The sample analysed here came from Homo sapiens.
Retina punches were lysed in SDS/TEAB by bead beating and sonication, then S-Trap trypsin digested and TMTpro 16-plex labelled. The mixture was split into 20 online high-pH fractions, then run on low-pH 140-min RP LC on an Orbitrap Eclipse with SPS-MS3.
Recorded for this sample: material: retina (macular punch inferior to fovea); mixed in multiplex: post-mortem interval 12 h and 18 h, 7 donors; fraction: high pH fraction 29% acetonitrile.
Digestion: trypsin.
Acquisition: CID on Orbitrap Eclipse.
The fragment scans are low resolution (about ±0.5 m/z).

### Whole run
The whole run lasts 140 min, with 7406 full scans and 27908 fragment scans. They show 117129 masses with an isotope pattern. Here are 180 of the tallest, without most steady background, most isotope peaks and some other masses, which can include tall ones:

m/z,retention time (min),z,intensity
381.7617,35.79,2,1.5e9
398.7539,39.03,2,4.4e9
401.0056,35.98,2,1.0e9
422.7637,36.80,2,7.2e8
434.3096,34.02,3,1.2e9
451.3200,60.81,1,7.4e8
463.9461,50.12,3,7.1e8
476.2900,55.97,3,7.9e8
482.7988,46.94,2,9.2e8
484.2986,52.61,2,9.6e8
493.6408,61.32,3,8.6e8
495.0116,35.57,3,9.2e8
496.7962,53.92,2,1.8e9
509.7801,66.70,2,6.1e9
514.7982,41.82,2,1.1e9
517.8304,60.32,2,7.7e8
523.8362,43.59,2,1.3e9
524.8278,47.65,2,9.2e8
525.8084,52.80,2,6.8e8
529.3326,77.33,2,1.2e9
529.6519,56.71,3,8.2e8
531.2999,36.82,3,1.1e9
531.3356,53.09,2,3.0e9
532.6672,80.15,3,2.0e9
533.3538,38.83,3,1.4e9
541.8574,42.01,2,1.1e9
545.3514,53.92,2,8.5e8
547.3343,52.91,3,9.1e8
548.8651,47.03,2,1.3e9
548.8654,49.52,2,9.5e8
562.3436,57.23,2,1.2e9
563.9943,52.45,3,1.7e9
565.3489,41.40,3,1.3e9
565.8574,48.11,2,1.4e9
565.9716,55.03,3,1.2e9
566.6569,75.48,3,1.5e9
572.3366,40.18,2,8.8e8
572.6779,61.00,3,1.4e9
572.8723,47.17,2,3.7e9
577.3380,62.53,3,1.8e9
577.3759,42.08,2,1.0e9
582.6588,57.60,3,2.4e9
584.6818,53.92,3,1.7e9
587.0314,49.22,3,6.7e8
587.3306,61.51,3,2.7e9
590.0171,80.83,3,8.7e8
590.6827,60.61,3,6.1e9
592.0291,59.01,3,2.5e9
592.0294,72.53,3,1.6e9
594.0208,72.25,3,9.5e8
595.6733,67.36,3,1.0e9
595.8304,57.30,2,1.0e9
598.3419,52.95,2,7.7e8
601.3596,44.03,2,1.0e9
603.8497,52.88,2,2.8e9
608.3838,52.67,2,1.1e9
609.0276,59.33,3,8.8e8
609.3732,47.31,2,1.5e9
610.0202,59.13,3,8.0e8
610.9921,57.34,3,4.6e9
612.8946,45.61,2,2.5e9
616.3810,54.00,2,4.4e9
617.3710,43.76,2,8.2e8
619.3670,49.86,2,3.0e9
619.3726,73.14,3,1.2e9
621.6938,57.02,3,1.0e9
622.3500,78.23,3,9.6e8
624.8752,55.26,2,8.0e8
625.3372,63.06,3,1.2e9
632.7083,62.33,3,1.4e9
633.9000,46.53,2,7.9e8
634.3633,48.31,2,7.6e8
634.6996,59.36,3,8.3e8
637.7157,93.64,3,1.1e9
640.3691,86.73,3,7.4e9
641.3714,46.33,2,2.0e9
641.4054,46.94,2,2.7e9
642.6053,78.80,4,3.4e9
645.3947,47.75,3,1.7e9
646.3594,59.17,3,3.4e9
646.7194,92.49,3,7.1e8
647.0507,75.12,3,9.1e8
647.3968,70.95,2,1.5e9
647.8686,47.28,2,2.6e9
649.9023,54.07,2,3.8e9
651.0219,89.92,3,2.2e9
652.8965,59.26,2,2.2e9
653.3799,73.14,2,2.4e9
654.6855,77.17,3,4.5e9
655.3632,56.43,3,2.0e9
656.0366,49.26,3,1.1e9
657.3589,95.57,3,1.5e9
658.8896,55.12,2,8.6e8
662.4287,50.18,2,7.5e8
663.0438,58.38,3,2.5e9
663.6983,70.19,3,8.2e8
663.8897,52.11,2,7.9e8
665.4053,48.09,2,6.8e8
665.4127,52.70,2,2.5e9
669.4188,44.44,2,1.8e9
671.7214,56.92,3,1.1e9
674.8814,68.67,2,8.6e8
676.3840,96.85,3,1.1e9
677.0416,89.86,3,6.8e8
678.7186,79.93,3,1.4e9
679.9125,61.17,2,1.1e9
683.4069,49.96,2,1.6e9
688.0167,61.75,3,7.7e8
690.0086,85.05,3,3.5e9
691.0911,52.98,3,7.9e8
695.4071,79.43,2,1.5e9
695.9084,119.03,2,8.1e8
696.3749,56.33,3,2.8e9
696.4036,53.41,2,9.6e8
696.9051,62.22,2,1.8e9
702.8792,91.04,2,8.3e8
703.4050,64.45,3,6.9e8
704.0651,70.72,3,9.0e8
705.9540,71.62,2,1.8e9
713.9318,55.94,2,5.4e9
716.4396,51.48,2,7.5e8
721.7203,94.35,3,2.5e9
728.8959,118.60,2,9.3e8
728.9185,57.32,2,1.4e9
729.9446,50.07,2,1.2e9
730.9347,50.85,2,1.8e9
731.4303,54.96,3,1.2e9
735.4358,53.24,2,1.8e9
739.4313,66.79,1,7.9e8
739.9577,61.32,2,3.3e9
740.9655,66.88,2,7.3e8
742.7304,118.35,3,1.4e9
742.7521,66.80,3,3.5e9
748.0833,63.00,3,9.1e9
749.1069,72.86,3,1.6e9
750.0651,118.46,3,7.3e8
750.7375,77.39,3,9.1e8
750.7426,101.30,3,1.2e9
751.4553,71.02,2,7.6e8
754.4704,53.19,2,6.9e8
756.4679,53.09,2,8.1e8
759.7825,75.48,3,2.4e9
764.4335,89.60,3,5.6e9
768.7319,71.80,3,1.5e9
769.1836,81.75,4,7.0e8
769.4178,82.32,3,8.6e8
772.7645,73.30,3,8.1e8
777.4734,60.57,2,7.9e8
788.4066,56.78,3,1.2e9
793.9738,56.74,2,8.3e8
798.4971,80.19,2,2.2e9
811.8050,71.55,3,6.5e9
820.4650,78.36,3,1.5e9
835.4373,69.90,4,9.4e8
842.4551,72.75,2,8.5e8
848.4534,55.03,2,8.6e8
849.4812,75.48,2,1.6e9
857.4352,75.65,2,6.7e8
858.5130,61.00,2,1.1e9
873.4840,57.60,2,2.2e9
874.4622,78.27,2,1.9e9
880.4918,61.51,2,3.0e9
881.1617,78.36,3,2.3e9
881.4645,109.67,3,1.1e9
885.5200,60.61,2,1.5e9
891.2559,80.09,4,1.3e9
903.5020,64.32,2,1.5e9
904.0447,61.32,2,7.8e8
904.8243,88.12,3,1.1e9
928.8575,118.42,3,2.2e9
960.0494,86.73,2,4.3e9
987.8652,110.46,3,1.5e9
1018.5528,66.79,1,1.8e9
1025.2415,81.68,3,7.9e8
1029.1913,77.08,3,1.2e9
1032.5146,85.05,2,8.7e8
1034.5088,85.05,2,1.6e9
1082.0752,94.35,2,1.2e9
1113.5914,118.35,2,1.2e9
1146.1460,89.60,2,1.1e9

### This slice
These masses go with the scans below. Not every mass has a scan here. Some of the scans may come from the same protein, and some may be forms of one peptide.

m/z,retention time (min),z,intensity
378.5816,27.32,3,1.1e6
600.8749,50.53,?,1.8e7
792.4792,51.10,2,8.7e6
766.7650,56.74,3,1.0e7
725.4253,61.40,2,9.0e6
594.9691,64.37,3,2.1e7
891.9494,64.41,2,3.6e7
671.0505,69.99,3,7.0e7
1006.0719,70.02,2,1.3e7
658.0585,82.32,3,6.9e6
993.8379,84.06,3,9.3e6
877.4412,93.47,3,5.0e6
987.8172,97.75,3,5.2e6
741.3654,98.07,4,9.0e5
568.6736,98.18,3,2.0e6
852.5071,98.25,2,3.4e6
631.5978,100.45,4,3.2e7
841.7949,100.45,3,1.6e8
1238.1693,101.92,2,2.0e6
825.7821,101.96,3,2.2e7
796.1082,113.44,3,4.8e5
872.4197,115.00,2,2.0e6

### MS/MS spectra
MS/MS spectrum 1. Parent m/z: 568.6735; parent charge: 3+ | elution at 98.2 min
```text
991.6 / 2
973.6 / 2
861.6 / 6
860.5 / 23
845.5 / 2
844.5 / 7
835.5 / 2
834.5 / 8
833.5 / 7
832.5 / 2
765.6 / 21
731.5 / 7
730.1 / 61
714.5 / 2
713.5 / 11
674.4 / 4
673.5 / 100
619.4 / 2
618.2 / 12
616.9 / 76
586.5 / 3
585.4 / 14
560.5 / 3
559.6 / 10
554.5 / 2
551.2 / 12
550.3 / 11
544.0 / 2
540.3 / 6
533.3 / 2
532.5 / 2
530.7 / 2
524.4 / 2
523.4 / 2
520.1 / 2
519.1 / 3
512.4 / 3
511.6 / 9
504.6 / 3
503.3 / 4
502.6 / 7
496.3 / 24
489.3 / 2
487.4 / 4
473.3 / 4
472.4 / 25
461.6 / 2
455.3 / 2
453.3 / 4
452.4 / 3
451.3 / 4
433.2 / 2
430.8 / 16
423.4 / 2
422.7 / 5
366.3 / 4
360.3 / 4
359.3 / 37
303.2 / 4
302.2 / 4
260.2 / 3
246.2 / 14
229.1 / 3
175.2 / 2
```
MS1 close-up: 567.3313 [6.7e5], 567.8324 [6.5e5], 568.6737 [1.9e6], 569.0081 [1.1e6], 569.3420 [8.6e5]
Peptide: [+304.2071]-IAELEMQLLLAR, high
Source protein: Sterol 26-hydroxylase, mitochondrial (CYP27A1, Q02318)
Annotated peaks: 175.2 (y1), 229.1 (y2-NH3), 246.2 (y2), 359.3 (y3), 360.3 (y3 13C), 430.8 (b5++), 455.3 (y4-NH3), 472.4 (y4), 473.3 (y4 13C), 489.3 (b2), 496.3 (b6++), 544.0 (y9++), 551.2 (b7-H2O++), 585.4 (y5), 586.5 (y5 13C), 616.9 (b8++), 673.5 (b9++), 713.5 (y6), 714.5 (y6 13C), 730.1 (b10++), 731.5 (b4), 765.6 (b11++), 832.5 (a5), 844.5 (y7), 845.5 (y7 13C), 860.5 (b5), 861.6 (b5 13C), 991.6 (b6)

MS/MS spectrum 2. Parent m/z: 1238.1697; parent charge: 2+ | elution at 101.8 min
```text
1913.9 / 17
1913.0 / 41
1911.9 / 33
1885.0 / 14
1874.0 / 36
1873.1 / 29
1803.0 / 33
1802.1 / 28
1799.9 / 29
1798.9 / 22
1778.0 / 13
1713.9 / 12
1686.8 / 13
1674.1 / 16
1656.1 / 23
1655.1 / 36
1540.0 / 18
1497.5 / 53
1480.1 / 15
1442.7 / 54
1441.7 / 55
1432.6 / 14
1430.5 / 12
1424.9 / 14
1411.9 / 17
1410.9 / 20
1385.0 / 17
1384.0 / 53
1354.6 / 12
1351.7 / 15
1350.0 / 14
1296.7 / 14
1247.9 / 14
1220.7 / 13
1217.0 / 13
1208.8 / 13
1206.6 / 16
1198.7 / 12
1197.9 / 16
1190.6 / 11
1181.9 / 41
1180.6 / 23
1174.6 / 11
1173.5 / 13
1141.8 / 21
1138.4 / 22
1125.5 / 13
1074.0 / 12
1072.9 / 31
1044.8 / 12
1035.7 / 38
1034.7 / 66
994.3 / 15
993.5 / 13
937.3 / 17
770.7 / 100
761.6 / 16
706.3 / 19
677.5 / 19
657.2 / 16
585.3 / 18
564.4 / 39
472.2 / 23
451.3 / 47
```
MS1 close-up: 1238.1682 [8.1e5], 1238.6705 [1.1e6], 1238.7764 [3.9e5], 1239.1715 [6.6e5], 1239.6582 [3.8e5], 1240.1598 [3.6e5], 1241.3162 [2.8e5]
Peptide: [+42.0106]-ASMGTLAFDEYGRPFLIIK[+304.2071], high
Source protein: T-complex protein 1 subunit epsilon (CCT5, P48643)
Annotated peaks: 451.3 (y1), 472.2 (b5-H2O), 564.4 (y2), 585.3 (b6-H2O), 677.5 (y3), 770.7 (y10++), 937.3 (y13++), 993.5 (y14++), 1034.7 (y6), 1035.7 (y6 13C), 1072.9 (y16++), 1138.4 (y17++), 1181.9 (y18++), 1247.9 (y8), 1410.9 (y9), 1411.9 (y9 13C), 1441.7 (b13), 1442.7 (b13 13C), 1540.0 (y10), 1655.1 (y11), 1656.1 (y11 13C), 1798.9 (b16), 1799.9 (b16 13C), 1802.1 (y12), 1803.0 (y12 13C), 1873.1 (y13), 1874.0 (y13 13C), 1911.9 (b17), 1913.0 (b17 13C)

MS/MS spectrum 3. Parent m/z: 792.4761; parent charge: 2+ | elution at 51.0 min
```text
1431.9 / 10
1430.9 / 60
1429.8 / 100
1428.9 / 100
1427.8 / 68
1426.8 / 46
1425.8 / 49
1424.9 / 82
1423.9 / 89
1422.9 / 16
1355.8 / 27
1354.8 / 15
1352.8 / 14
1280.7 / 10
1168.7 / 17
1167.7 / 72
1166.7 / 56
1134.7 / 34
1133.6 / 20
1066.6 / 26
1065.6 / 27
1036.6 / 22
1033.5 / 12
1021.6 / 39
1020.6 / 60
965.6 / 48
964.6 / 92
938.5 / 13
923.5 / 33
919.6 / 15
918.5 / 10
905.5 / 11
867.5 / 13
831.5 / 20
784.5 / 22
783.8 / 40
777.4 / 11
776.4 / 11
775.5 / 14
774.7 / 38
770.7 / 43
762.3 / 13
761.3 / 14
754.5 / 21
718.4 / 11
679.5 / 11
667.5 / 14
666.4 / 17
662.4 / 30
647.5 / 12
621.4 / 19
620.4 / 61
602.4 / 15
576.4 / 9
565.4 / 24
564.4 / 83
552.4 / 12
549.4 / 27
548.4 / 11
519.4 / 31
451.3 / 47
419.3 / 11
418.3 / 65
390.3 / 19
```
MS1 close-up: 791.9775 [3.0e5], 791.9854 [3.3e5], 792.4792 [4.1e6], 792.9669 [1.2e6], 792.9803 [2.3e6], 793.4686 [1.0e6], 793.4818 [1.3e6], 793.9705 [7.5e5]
Peptide: [+304.2071]-LTTPSTDLK[+304.2071], high
Source protein: Sodium- and chloride-dependent GABA transporter 3 (SLC6A11, P48066)
Annotated peaks: 390.3 (a1), 418.3 (b1), 419.3 (b1 13C), 451.3 (y1), 519.4 (b2), 564.4 (y2), 565.4 (y2 13C), 602.4 (b3-H2O), 620.4 (b3), 621.4 (b3 13C), 662.4 (y3-NH3), 679.5 (y3), 783.8 (precursor-H2O++), 867.5 (y5), 905.5 (b6), 964.6 (y6), 965.6 (y6 13C), 1020.6 (b7), 1021.6 (b7 13C), 1065.6 (y7), 1133.6 (b8), 1166.7 (y8)

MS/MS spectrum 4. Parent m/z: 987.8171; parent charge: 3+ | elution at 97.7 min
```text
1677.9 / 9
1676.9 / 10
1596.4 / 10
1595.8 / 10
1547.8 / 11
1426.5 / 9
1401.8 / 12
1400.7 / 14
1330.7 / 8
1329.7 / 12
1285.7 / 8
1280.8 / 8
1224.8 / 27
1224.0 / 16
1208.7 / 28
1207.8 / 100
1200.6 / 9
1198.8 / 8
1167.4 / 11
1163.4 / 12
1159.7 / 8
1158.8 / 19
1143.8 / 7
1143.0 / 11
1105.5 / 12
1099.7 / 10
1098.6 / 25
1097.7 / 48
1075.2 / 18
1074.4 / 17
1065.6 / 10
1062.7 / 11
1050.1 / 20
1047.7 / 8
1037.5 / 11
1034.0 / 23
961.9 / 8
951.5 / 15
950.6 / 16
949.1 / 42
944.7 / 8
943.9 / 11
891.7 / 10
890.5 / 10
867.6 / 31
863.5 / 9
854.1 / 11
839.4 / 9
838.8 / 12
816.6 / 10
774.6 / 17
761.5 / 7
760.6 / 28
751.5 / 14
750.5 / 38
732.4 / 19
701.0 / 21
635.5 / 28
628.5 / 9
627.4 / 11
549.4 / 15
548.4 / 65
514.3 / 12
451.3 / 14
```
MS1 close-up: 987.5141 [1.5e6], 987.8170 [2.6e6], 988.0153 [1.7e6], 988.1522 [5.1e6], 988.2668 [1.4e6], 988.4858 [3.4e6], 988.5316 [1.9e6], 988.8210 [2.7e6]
Peptide: [+304.2071]-TAYSYFYEAFEGYDSIDSPK[+304.2071], high
Source protein: 26S proteasome non-ATPase regulatory subunit 11 (PSMD11, O00231)
Annotated peaks: 451.3 (y1), 548.4 (y2), 549.4 (y2 13C), 635.5 (y3), 732.4 (y4-H2O), 750.5 (y4), 751.5 (y4 13C), 774.6 (b10++), 838.8 (b11++), 863.5 (y5), 867.6 (b12++), 890.5 (b5), 949.1 (b13++), 950.6 (y6), 1037.5 (b6), 1047.7 (y7-H2O), 1050.1 (b15++), 1065.6 (y7), 1097.7 (b16-H2O++), 1198.8 (b18-H2O++), 1200.6 (b7), 1207.8 (b18++), 1285.7 (y9), 1329.7 (b8), 1330.7 (b8 13C), 1400.7 (b9), 1401.8 (b9 13C), 1547.8 (b10), 1676.9 (b11), 1677.9 (b11 13C)

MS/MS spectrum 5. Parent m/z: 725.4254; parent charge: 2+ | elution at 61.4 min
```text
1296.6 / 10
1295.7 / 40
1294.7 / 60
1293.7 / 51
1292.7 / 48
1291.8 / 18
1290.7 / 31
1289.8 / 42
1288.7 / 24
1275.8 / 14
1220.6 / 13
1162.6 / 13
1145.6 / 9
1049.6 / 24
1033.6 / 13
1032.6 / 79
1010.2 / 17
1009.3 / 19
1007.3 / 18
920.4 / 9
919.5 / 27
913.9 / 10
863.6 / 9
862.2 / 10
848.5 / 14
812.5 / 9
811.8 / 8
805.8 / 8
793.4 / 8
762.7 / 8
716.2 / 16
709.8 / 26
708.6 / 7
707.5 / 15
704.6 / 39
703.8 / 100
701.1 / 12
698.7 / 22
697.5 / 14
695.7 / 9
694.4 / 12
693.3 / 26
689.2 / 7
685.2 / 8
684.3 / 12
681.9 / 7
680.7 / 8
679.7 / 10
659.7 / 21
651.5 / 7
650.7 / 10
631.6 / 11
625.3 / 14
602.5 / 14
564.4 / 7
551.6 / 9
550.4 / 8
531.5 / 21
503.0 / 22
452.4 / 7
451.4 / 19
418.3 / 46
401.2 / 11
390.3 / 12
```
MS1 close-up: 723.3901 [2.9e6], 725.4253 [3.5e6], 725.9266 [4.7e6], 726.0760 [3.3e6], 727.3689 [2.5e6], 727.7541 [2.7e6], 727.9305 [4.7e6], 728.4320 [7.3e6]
Peptide: [+304.2071]-IIATC[+57.0215]GELLR, high
Source protein: Conserved oligomeric Golgi complex subunit 7 (COG7, P83436)
Annotated peaks: 390.3 (a1), 401.2 (y3), 418.3 (b1), 531.5 (b2), 602.5 (b3), 848.5 (y7), 863.6 (b5), 919.5 (y8), 920.4 (y8 13C), 1032.6 (y9), 1033.6 (y9 13C), 1049.6 (b7), 1162.6 (b8), 1275.8 (b9)

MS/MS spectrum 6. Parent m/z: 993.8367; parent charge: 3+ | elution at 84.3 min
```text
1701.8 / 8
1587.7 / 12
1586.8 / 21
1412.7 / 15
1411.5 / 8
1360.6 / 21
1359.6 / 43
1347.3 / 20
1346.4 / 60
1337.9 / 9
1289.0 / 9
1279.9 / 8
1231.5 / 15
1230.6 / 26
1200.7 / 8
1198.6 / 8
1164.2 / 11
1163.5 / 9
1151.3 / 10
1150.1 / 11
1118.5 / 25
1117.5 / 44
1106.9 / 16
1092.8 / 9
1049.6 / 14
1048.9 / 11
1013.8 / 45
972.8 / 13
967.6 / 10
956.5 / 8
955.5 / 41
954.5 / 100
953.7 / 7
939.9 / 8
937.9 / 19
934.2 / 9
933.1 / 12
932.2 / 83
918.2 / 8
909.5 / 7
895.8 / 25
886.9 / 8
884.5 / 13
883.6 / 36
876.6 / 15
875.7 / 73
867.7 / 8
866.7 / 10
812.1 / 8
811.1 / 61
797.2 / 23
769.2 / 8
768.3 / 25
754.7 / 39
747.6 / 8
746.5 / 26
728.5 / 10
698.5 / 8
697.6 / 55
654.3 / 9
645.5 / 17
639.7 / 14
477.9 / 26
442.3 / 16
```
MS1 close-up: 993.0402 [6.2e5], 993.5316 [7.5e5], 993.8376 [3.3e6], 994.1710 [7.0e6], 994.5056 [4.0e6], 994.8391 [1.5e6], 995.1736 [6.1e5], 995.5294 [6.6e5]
Peptide: [+304.2071]-NIITHAPNLDNIELYWNSYN[+0.9840]NR, medium; [+304.2071]-NIITHAPNLDNIELYWNSYNN[+0.9840]R, very low; [+304.2071]-NIITHAPNLDNIELYWN[+0.9840]SYNNR, very low
Source protein: Protein NDRG2 (NDRG2, Q9UN36)
Annotated peaks under the best match: 442.3 (b5++), 477.9 (b6++ or y7++), 645.5 (b3), 654.3 (y5), 697.6 (b10++), 746.5 (b4), 747.6 (b4 13C), 754.7 (b11++), 768.3 (y6), 769.2 (y6 13C), 811.1 (b12++), 866.7 (b13-H2O++), 875.7 (b13++), 883.6 (b5), 884.5 (b5 13C), 932.2 (b14++), 954.5 (y7 or b6), 1013.8 (b15++ or y16++), 1048.9 (y17++), 1106.9 (b16++), 1117.5 (y8), 1118.5 (y8 13C), 1163.5 (b17++), 1230.6 (y9), 1231.5 (y9 13C), 1279.9 (b19-H2O++), 1289.0 (b19++), 1346.4 (b20++), 1359.6 (y10), 1360.6 (y10 13C), 1586.8 (y12), 1587.7 (y12 13C), 1701.8 (y13)

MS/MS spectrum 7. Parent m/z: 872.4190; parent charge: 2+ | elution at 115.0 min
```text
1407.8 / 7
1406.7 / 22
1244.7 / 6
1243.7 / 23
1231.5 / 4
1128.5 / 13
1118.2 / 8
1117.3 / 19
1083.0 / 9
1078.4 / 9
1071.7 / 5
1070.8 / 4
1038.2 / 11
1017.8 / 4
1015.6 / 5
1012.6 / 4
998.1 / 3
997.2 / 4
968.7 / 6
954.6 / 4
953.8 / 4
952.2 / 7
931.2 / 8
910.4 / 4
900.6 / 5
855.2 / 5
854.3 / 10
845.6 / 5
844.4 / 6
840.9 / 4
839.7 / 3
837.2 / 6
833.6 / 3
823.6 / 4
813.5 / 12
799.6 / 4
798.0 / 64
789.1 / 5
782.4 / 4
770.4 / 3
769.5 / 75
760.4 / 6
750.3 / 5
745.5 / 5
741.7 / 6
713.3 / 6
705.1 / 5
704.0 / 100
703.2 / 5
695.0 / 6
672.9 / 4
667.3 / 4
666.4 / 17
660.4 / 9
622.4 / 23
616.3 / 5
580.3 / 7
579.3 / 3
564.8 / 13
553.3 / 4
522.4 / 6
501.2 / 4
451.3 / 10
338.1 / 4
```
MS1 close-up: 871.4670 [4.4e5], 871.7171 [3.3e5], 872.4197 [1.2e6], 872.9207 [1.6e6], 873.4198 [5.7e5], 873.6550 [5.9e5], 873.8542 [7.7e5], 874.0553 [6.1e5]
Peptide: [+304.2071]-TFIFSDLDYMGM, high
Source protein: Tryptophan--tRNA ligase, cytoplasmic (WARS1, P23381)
Annotated peaks: 338.1 (y3), 501.2 (y4), 553.3 (b2), 616.3 (y5), 666.4 (b3), 667.3 (b3 13C), 813.5 (b4), 844.4 (y7), 900.6 (b5), 931.2 (y8), 1015.6 (b6), 1078.4 (y9), 1128.5 (b7), 1243.7 (b8), 1244.7 (b8 13C), 1406.7 (b9), 1407.8 (b9 13C)

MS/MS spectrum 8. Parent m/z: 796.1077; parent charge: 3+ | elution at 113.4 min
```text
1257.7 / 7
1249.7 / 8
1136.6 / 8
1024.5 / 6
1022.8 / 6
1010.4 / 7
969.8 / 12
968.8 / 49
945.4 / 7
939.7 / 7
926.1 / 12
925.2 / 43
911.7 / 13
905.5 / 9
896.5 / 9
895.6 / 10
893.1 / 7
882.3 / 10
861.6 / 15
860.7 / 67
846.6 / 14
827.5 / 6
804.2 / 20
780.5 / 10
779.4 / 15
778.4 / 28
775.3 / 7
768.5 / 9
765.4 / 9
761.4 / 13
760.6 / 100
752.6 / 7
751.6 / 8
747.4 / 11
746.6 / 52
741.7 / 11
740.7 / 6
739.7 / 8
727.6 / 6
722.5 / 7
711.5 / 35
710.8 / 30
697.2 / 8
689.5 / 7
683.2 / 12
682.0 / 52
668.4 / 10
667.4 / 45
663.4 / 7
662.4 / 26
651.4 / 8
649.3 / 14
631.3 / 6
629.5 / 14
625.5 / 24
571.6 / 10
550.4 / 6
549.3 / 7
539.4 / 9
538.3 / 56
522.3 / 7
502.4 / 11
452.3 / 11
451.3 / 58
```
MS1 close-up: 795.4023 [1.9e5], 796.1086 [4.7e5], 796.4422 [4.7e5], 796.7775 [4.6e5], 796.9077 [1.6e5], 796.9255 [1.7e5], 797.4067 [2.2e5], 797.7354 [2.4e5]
Peptide: [+304.2071]-LMLPDFDLLEDIESK[+304.2071], high
Source protein: X-ray repair cross-complementing protein 5 (XRCC5, P13010)
Annotated peaks: 451.3 (y1), 452.3 (y1 13C), 538.3 (y2), 539.4 (y2 13C), 549.3 (b2), 625.5 (b8++), 662.4 (b3), 663.4 (b3 13C), 667.4 (y3), 668.4 (y3 13C), 682.0 (b9++), 746.6 (b10++), 804.2 (b11++), 846.6 (a5), 860.7 (b12++), 895.6 (y5), 925.2 (b13++), 968.8 (b14++), 1024.5 (y6), 1136.6 (b7), 1249.7 (b8)

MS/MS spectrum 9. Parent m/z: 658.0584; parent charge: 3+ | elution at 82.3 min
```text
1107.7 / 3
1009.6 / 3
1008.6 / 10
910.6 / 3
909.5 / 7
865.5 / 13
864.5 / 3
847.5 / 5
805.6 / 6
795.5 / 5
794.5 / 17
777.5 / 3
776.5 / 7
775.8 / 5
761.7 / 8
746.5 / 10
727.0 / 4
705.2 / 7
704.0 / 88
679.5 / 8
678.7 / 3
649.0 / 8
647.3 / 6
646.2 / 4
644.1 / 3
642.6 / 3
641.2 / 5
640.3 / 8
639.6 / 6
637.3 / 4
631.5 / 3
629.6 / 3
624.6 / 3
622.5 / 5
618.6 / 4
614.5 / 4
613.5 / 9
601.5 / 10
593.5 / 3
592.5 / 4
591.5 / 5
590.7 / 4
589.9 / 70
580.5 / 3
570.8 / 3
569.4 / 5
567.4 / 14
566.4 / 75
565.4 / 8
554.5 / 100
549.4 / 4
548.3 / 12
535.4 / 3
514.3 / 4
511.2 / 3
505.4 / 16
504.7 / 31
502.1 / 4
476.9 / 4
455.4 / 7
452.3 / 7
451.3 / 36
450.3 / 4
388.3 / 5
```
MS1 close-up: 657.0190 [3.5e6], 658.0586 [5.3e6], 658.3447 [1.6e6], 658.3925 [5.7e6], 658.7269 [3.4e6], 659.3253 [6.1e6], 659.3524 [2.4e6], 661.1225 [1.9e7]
Peptide: [+304.2071]-TQLVYVVADLDK[+304.2071], high
Source protein: Conserved oligomeric Golgi complex subunit 2 (COG2, Q14746)
Annotated peaks: 451.3 (y1), 452.3 (y1 13C), 504.7 (b6++), 548.3 (y2-H2O), 554.5 (b7++), 566.4 (y2), 567.4 (y2 13C), 589.9 (b8++), 679.5 (y3), 704.0 (b10++), 746.5 (b4), 794.5 (y4), 795.5 (y4 13C), 847.5 (y5-H2O), 865.5 (y5), 909.5 (b5), 910.6 (b5 13C), 1008.6 (b6), 1009.6 (b6 13C), 1107.7 (b7)

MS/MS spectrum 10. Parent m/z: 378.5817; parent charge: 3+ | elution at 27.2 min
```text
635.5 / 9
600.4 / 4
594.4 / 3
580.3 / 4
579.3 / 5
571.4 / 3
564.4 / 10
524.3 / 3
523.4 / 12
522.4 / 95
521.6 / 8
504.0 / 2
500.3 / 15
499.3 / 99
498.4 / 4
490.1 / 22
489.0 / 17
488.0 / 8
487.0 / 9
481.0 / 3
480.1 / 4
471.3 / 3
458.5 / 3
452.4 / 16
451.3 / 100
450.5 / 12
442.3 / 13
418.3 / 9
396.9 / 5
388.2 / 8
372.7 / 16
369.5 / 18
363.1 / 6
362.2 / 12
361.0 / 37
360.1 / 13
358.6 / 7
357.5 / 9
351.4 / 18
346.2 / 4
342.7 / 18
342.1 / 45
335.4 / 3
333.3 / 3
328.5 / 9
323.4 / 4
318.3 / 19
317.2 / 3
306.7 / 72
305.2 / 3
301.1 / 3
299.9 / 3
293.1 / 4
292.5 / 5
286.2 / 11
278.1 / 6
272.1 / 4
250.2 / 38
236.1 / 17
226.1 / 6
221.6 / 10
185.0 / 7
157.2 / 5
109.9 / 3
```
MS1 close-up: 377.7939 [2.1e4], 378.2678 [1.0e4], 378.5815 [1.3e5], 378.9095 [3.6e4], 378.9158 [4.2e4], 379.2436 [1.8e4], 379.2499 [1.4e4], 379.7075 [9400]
Peptide: no confident match

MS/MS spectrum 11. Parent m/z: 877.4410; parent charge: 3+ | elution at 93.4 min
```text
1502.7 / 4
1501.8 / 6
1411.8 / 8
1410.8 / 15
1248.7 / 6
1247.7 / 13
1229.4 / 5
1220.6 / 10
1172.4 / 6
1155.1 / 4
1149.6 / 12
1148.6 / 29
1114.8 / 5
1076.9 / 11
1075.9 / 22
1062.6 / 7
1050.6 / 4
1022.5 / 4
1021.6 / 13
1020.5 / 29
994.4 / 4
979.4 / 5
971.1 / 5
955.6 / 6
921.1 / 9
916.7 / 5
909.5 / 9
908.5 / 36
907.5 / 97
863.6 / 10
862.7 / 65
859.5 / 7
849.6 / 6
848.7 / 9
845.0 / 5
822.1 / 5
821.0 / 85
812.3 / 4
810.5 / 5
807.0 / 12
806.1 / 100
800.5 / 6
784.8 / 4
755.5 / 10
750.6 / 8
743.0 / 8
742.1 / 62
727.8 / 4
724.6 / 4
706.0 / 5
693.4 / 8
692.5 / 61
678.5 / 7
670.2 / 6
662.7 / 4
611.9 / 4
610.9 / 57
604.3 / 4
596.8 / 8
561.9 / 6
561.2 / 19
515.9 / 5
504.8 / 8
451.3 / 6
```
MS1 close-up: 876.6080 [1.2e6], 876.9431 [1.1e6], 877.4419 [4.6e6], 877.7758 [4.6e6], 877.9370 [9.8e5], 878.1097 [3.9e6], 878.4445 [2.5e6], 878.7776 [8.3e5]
Peptide: [+304.2071]-HNYEC[+57.0215]LVYVQLPFMEDLR, high
Source protein: X-ray repair cross-complementing protein 5 (XRCC5, P13010)
Annotated peaks: 504.8 (b5++), 561.2 (b6++), 610.9 (b7++), 692.5 (b8++), 706.0 (y11++), 742.1 (b9++), 755.5 (y12++), 806.1 (b10++), 810.5 (y6), 862.7 (b11++), 907.5 (y7), 908.5 (y7 13C), 1020.5 (y8), 1021.6 (y8 13C), 1114.8 (b15++), 1148.6 (y9), 1149.6 (y9 13C), 1220.6 (b7), 1247.7 (y10), 1248.7 (y10 13C), 1410.8 (y11), 1411.8 (y11 13C)

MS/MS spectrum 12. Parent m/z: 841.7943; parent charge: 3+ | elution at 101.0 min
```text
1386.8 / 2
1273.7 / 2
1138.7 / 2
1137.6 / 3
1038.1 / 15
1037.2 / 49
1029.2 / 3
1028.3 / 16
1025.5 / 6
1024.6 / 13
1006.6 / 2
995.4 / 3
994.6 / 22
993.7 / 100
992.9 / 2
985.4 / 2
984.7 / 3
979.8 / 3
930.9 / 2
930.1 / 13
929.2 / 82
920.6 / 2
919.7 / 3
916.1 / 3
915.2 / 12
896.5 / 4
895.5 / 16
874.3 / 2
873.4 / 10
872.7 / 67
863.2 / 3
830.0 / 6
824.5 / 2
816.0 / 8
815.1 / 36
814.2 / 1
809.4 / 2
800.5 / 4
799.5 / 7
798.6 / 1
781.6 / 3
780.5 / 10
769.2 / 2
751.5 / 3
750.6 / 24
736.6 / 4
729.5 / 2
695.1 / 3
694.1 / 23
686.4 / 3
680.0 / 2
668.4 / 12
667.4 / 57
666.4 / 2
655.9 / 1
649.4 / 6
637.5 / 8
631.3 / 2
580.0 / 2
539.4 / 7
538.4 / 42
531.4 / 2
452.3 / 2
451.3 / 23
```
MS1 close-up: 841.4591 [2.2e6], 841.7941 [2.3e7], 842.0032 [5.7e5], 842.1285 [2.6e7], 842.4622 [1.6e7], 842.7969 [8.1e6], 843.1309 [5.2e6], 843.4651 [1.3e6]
Compared with scan 8, this peptide measures about 137.06 Da heavier. Shared peaks include scan 8's y1, y2, y3, y5 and y6. Shifted by that mass, divided by the ion's charge: that scan's b2 to 686.4 (b3 here), b3 to 799.5 (b4 here), b7 to 1273.7 (b8 here), b8 to 1386.8 (b9 here), b8++ to 694.1 (b9++ here).
Peptide: [+304.2071]-HLMLPDFDLLEDIESK[+304.2071], high
Source protein: X-ray repair cross-complementing protein 5 (XRCC5, P13010)
Annotated peaks: 451.3 (y1), 452.3 (y1 13C), 538.4 (y2), 539.4 (y2 13C), 580.0 (b7++), 637.5 (b8++), 649.4 (y3-H2O), 667.4 (y3), 686.4 (b3), 694.1 (b9++), 750.6 (b10++), 780.5 (y4), 781.6 (y4 13C), 799.5 (b4), 800.5 (b4 13C), 815.1 (b11++), 863.2 (y12++), 872.7 (b12++), 895.5 (y5), 919.7 (y13++), 929.2 (b13++), 993.7 (b14++), 1006.6 (y6-H2O), 1024.6 (y6), 1025.5 (y6 13C), 1028.3 (b15-H2O++), 1037.2 (b15++), 1137.6 (y7), 1138.7 (y7 13C), 1273.7 (b8), 1386.8 (b9)

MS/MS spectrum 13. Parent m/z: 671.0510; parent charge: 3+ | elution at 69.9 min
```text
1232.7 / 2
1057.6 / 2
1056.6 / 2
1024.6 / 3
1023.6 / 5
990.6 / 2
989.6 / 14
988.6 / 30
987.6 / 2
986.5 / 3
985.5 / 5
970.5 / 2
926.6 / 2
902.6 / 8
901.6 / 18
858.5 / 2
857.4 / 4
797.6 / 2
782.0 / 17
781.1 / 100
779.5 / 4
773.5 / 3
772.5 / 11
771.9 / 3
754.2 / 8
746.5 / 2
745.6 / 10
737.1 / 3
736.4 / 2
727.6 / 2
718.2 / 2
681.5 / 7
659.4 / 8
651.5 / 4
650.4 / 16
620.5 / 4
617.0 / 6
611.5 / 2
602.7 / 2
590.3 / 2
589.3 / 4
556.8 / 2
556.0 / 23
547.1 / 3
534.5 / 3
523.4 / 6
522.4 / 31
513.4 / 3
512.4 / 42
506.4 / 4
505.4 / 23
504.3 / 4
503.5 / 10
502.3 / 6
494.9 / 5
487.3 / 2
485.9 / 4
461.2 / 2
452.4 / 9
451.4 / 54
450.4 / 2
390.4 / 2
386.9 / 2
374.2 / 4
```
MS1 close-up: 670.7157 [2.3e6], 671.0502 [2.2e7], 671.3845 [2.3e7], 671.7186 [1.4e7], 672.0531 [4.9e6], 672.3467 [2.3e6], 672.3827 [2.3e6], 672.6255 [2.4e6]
Peptide: [+304.2071]-SIPGIESPFEQAK[+304.2071], high
Source protein: X-ray repair cross-complementing protein 5 (XRCC5, P13010)
Annotated peaks: 451.4 (y1), 452.4 (y1 13C), 494.9 (b7++), 503.5 (y6-H2O++), 505.4 (b2), 506.4 (b2 13C), 512.4 (y6++), 522.4 (y2), 523.4 (y2 13C), 556.0 (y7++), 617.0 (b9++), 620.5 (y8++), 650.4 (y3), 651.5 (y3 13C), 659.4 (b4), 681.5 (b10++), 745.6 (b11++), 754.2 (y11++), 772.5 (b5), 773.5 (b5 13C), 779.5 (y4), 781.1 (b12++), 901.6 (b6), 902.6 (b6 13C), 988.6 (b7), 989.6 (b7 13C), 1023.6 (y6), 1024.6 (y6 13C), 1232.7 (b9)

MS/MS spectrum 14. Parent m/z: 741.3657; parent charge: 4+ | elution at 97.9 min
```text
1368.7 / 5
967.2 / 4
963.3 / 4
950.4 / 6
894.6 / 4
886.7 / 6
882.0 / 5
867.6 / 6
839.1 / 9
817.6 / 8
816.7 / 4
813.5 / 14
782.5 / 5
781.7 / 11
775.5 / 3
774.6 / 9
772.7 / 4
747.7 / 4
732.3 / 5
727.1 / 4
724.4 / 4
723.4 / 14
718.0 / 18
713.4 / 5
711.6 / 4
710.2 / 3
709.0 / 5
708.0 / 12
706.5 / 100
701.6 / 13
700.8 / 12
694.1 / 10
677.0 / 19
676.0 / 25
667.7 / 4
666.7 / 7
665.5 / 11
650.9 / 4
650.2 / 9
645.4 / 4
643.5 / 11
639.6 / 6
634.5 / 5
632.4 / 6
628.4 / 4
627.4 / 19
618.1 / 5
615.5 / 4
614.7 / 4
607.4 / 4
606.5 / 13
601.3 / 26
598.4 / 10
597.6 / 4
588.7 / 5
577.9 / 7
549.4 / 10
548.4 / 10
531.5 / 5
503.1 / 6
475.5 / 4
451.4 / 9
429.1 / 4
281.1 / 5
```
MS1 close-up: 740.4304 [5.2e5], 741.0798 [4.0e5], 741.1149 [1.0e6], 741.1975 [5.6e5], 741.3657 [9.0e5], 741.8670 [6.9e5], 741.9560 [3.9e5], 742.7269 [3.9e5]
Peptide: [+304.2071]-TAYSYFYEAFEGYDSIDSPK[+304.2071] isolated at M+1, high
Source protein: 26S proteasome non-ATPase regulatory subunit 11 (PSMD11, O00231)
Annotated peaks: 451.4 (y1), 548.4 (y2), 643.5 (y9++), 665.5 (b8++), 708.0 (y10++), 774.6 (b10++), 781.7 (y11++), 839.1 (b11++), 867.6 (b12++), 950.4 (y6)

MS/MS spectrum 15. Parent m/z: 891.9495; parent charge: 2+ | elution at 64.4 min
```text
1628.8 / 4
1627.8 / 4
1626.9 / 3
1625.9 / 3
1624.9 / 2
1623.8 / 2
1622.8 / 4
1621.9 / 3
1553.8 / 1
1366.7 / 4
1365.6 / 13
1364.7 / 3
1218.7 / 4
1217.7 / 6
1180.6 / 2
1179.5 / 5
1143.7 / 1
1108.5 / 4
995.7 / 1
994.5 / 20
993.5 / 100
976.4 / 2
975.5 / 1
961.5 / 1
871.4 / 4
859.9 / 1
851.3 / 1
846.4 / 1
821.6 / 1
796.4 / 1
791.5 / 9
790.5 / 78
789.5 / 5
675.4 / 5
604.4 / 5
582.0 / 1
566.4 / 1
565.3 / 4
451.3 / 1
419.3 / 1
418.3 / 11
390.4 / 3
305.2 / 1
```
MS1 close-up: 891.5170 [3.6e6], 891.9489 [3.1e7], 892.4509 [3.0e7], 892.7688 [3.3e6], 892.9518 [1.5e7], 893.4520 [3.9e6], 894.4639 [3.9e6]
Peptide: [+304.2071]-LWADPGAQAC[+57.0215]FSR, fairly high
Source protein: Guanine nucleotide-binding protein G(z) subunit alpha (GNAZ, P19086)
Annotated peaks: 390.4 (a1), 418.3 (b1), 419.3 (b1 13C), 604.4 (b2), 675.4 (b3), 790.5 (b4), 791.5 (b4 13C), 975.5 (y9-H2O), 993.5 (y9), 994.5 (y9 13C), 1108.5 (y10), 1143.7 (b8), 1179.5 (y11), 1180.6 (y11 13C), 1365.6 (y12), 1366.7 (y12 13C)

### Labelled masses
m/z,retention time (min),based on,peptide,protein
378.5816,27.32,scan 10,unassigned,-
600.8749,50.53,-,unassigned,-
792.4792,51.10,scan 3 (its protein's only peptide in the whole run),[+304.2071]-LTTPSTDLK[+304.2071],SLC6A11 (rests on one peptide)
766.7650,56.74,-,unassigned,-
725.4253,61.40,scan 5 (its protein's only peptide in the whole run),[+304.2071]-IIATC[+57.0215]GELLR,COG7 (rests on one peptide)
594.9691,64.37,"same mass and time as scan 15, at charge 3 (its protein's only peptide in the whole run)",[+304.2071]-LWADPGAQAC[+57.0215]FSR,GNAZ (rests on one peptide)
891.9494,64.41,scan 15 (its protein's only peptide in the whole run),[+304.2071]-LWADPGAQAC[+57.0215]FSR,GNAZ (rests on one peptide)
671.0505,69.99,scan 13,[+304.2071]-SIPGIESPFEQAK[+304.2071],XRCC5
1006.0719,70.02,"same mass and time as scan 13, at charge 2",[+304.2071]-SIPGIESPFEQAK[+304.2071],XRCC5
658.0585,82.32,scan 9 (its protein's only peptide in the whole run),[+304.2071]-TQLVYVVADLDK[+304.2071],COG2 (rests on one peptide)
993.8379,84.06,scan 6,[+304.2071]-NIITHAPNLDNIELYWNSYN[+0.9840]NR (site uncertain),NDRG2
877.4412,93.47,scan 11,[+304.2071]-HNYEC[+57.0215]LVYVQLPFMEDLR,XRCC5
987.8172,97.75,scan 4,[+304.2071]-TAYSYFYEAFEGYDSIDSPK[+304.2071],PSMD11
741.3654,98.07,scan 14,[+304.2071]-TAYSYFYEAFEGYDSIDSPK[+304.2071] isolated at M+1,PSMD11
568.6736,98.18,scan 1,[+304.2071]-IAELEMQLLLAR,CYP27A1
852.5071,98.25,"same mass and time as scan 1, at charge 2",[+304.2071]-IAELEMQLLLAR,CYP27A1
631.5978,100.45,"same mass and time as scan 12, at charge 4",[+304.2071]-HLMLPDFDLLEDIESK[+304.2071],XRCC5
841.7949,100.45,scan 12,[+304.2071]-HLMLPDFDLLEDIESK[+304.2071],XRCC5
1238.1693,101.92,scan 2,[+42.0106]-ASMGTLAFDEYGRPFLIIK[+304.2071],CCT5
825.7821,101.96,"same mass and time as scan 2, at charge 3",[+42.0106]-ASMGTLAFDEYGRPFLIIK[+304.2071],CCT5
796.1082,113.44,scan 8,[+304.2071]-LMLPDFDLLEDIESK[+304.2071],XRCC5
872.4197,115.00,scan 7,[+304.2071]-TFIFSDLDYMGM,WARS1

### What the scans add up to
- Scans 8, 11, 12 and 13: 4 peptides of X-ray repair cross-complementing protein 5 (XRCC5, P13010). These scans cover residues 23-35, 82-97 and 414-431 of its 732 residues.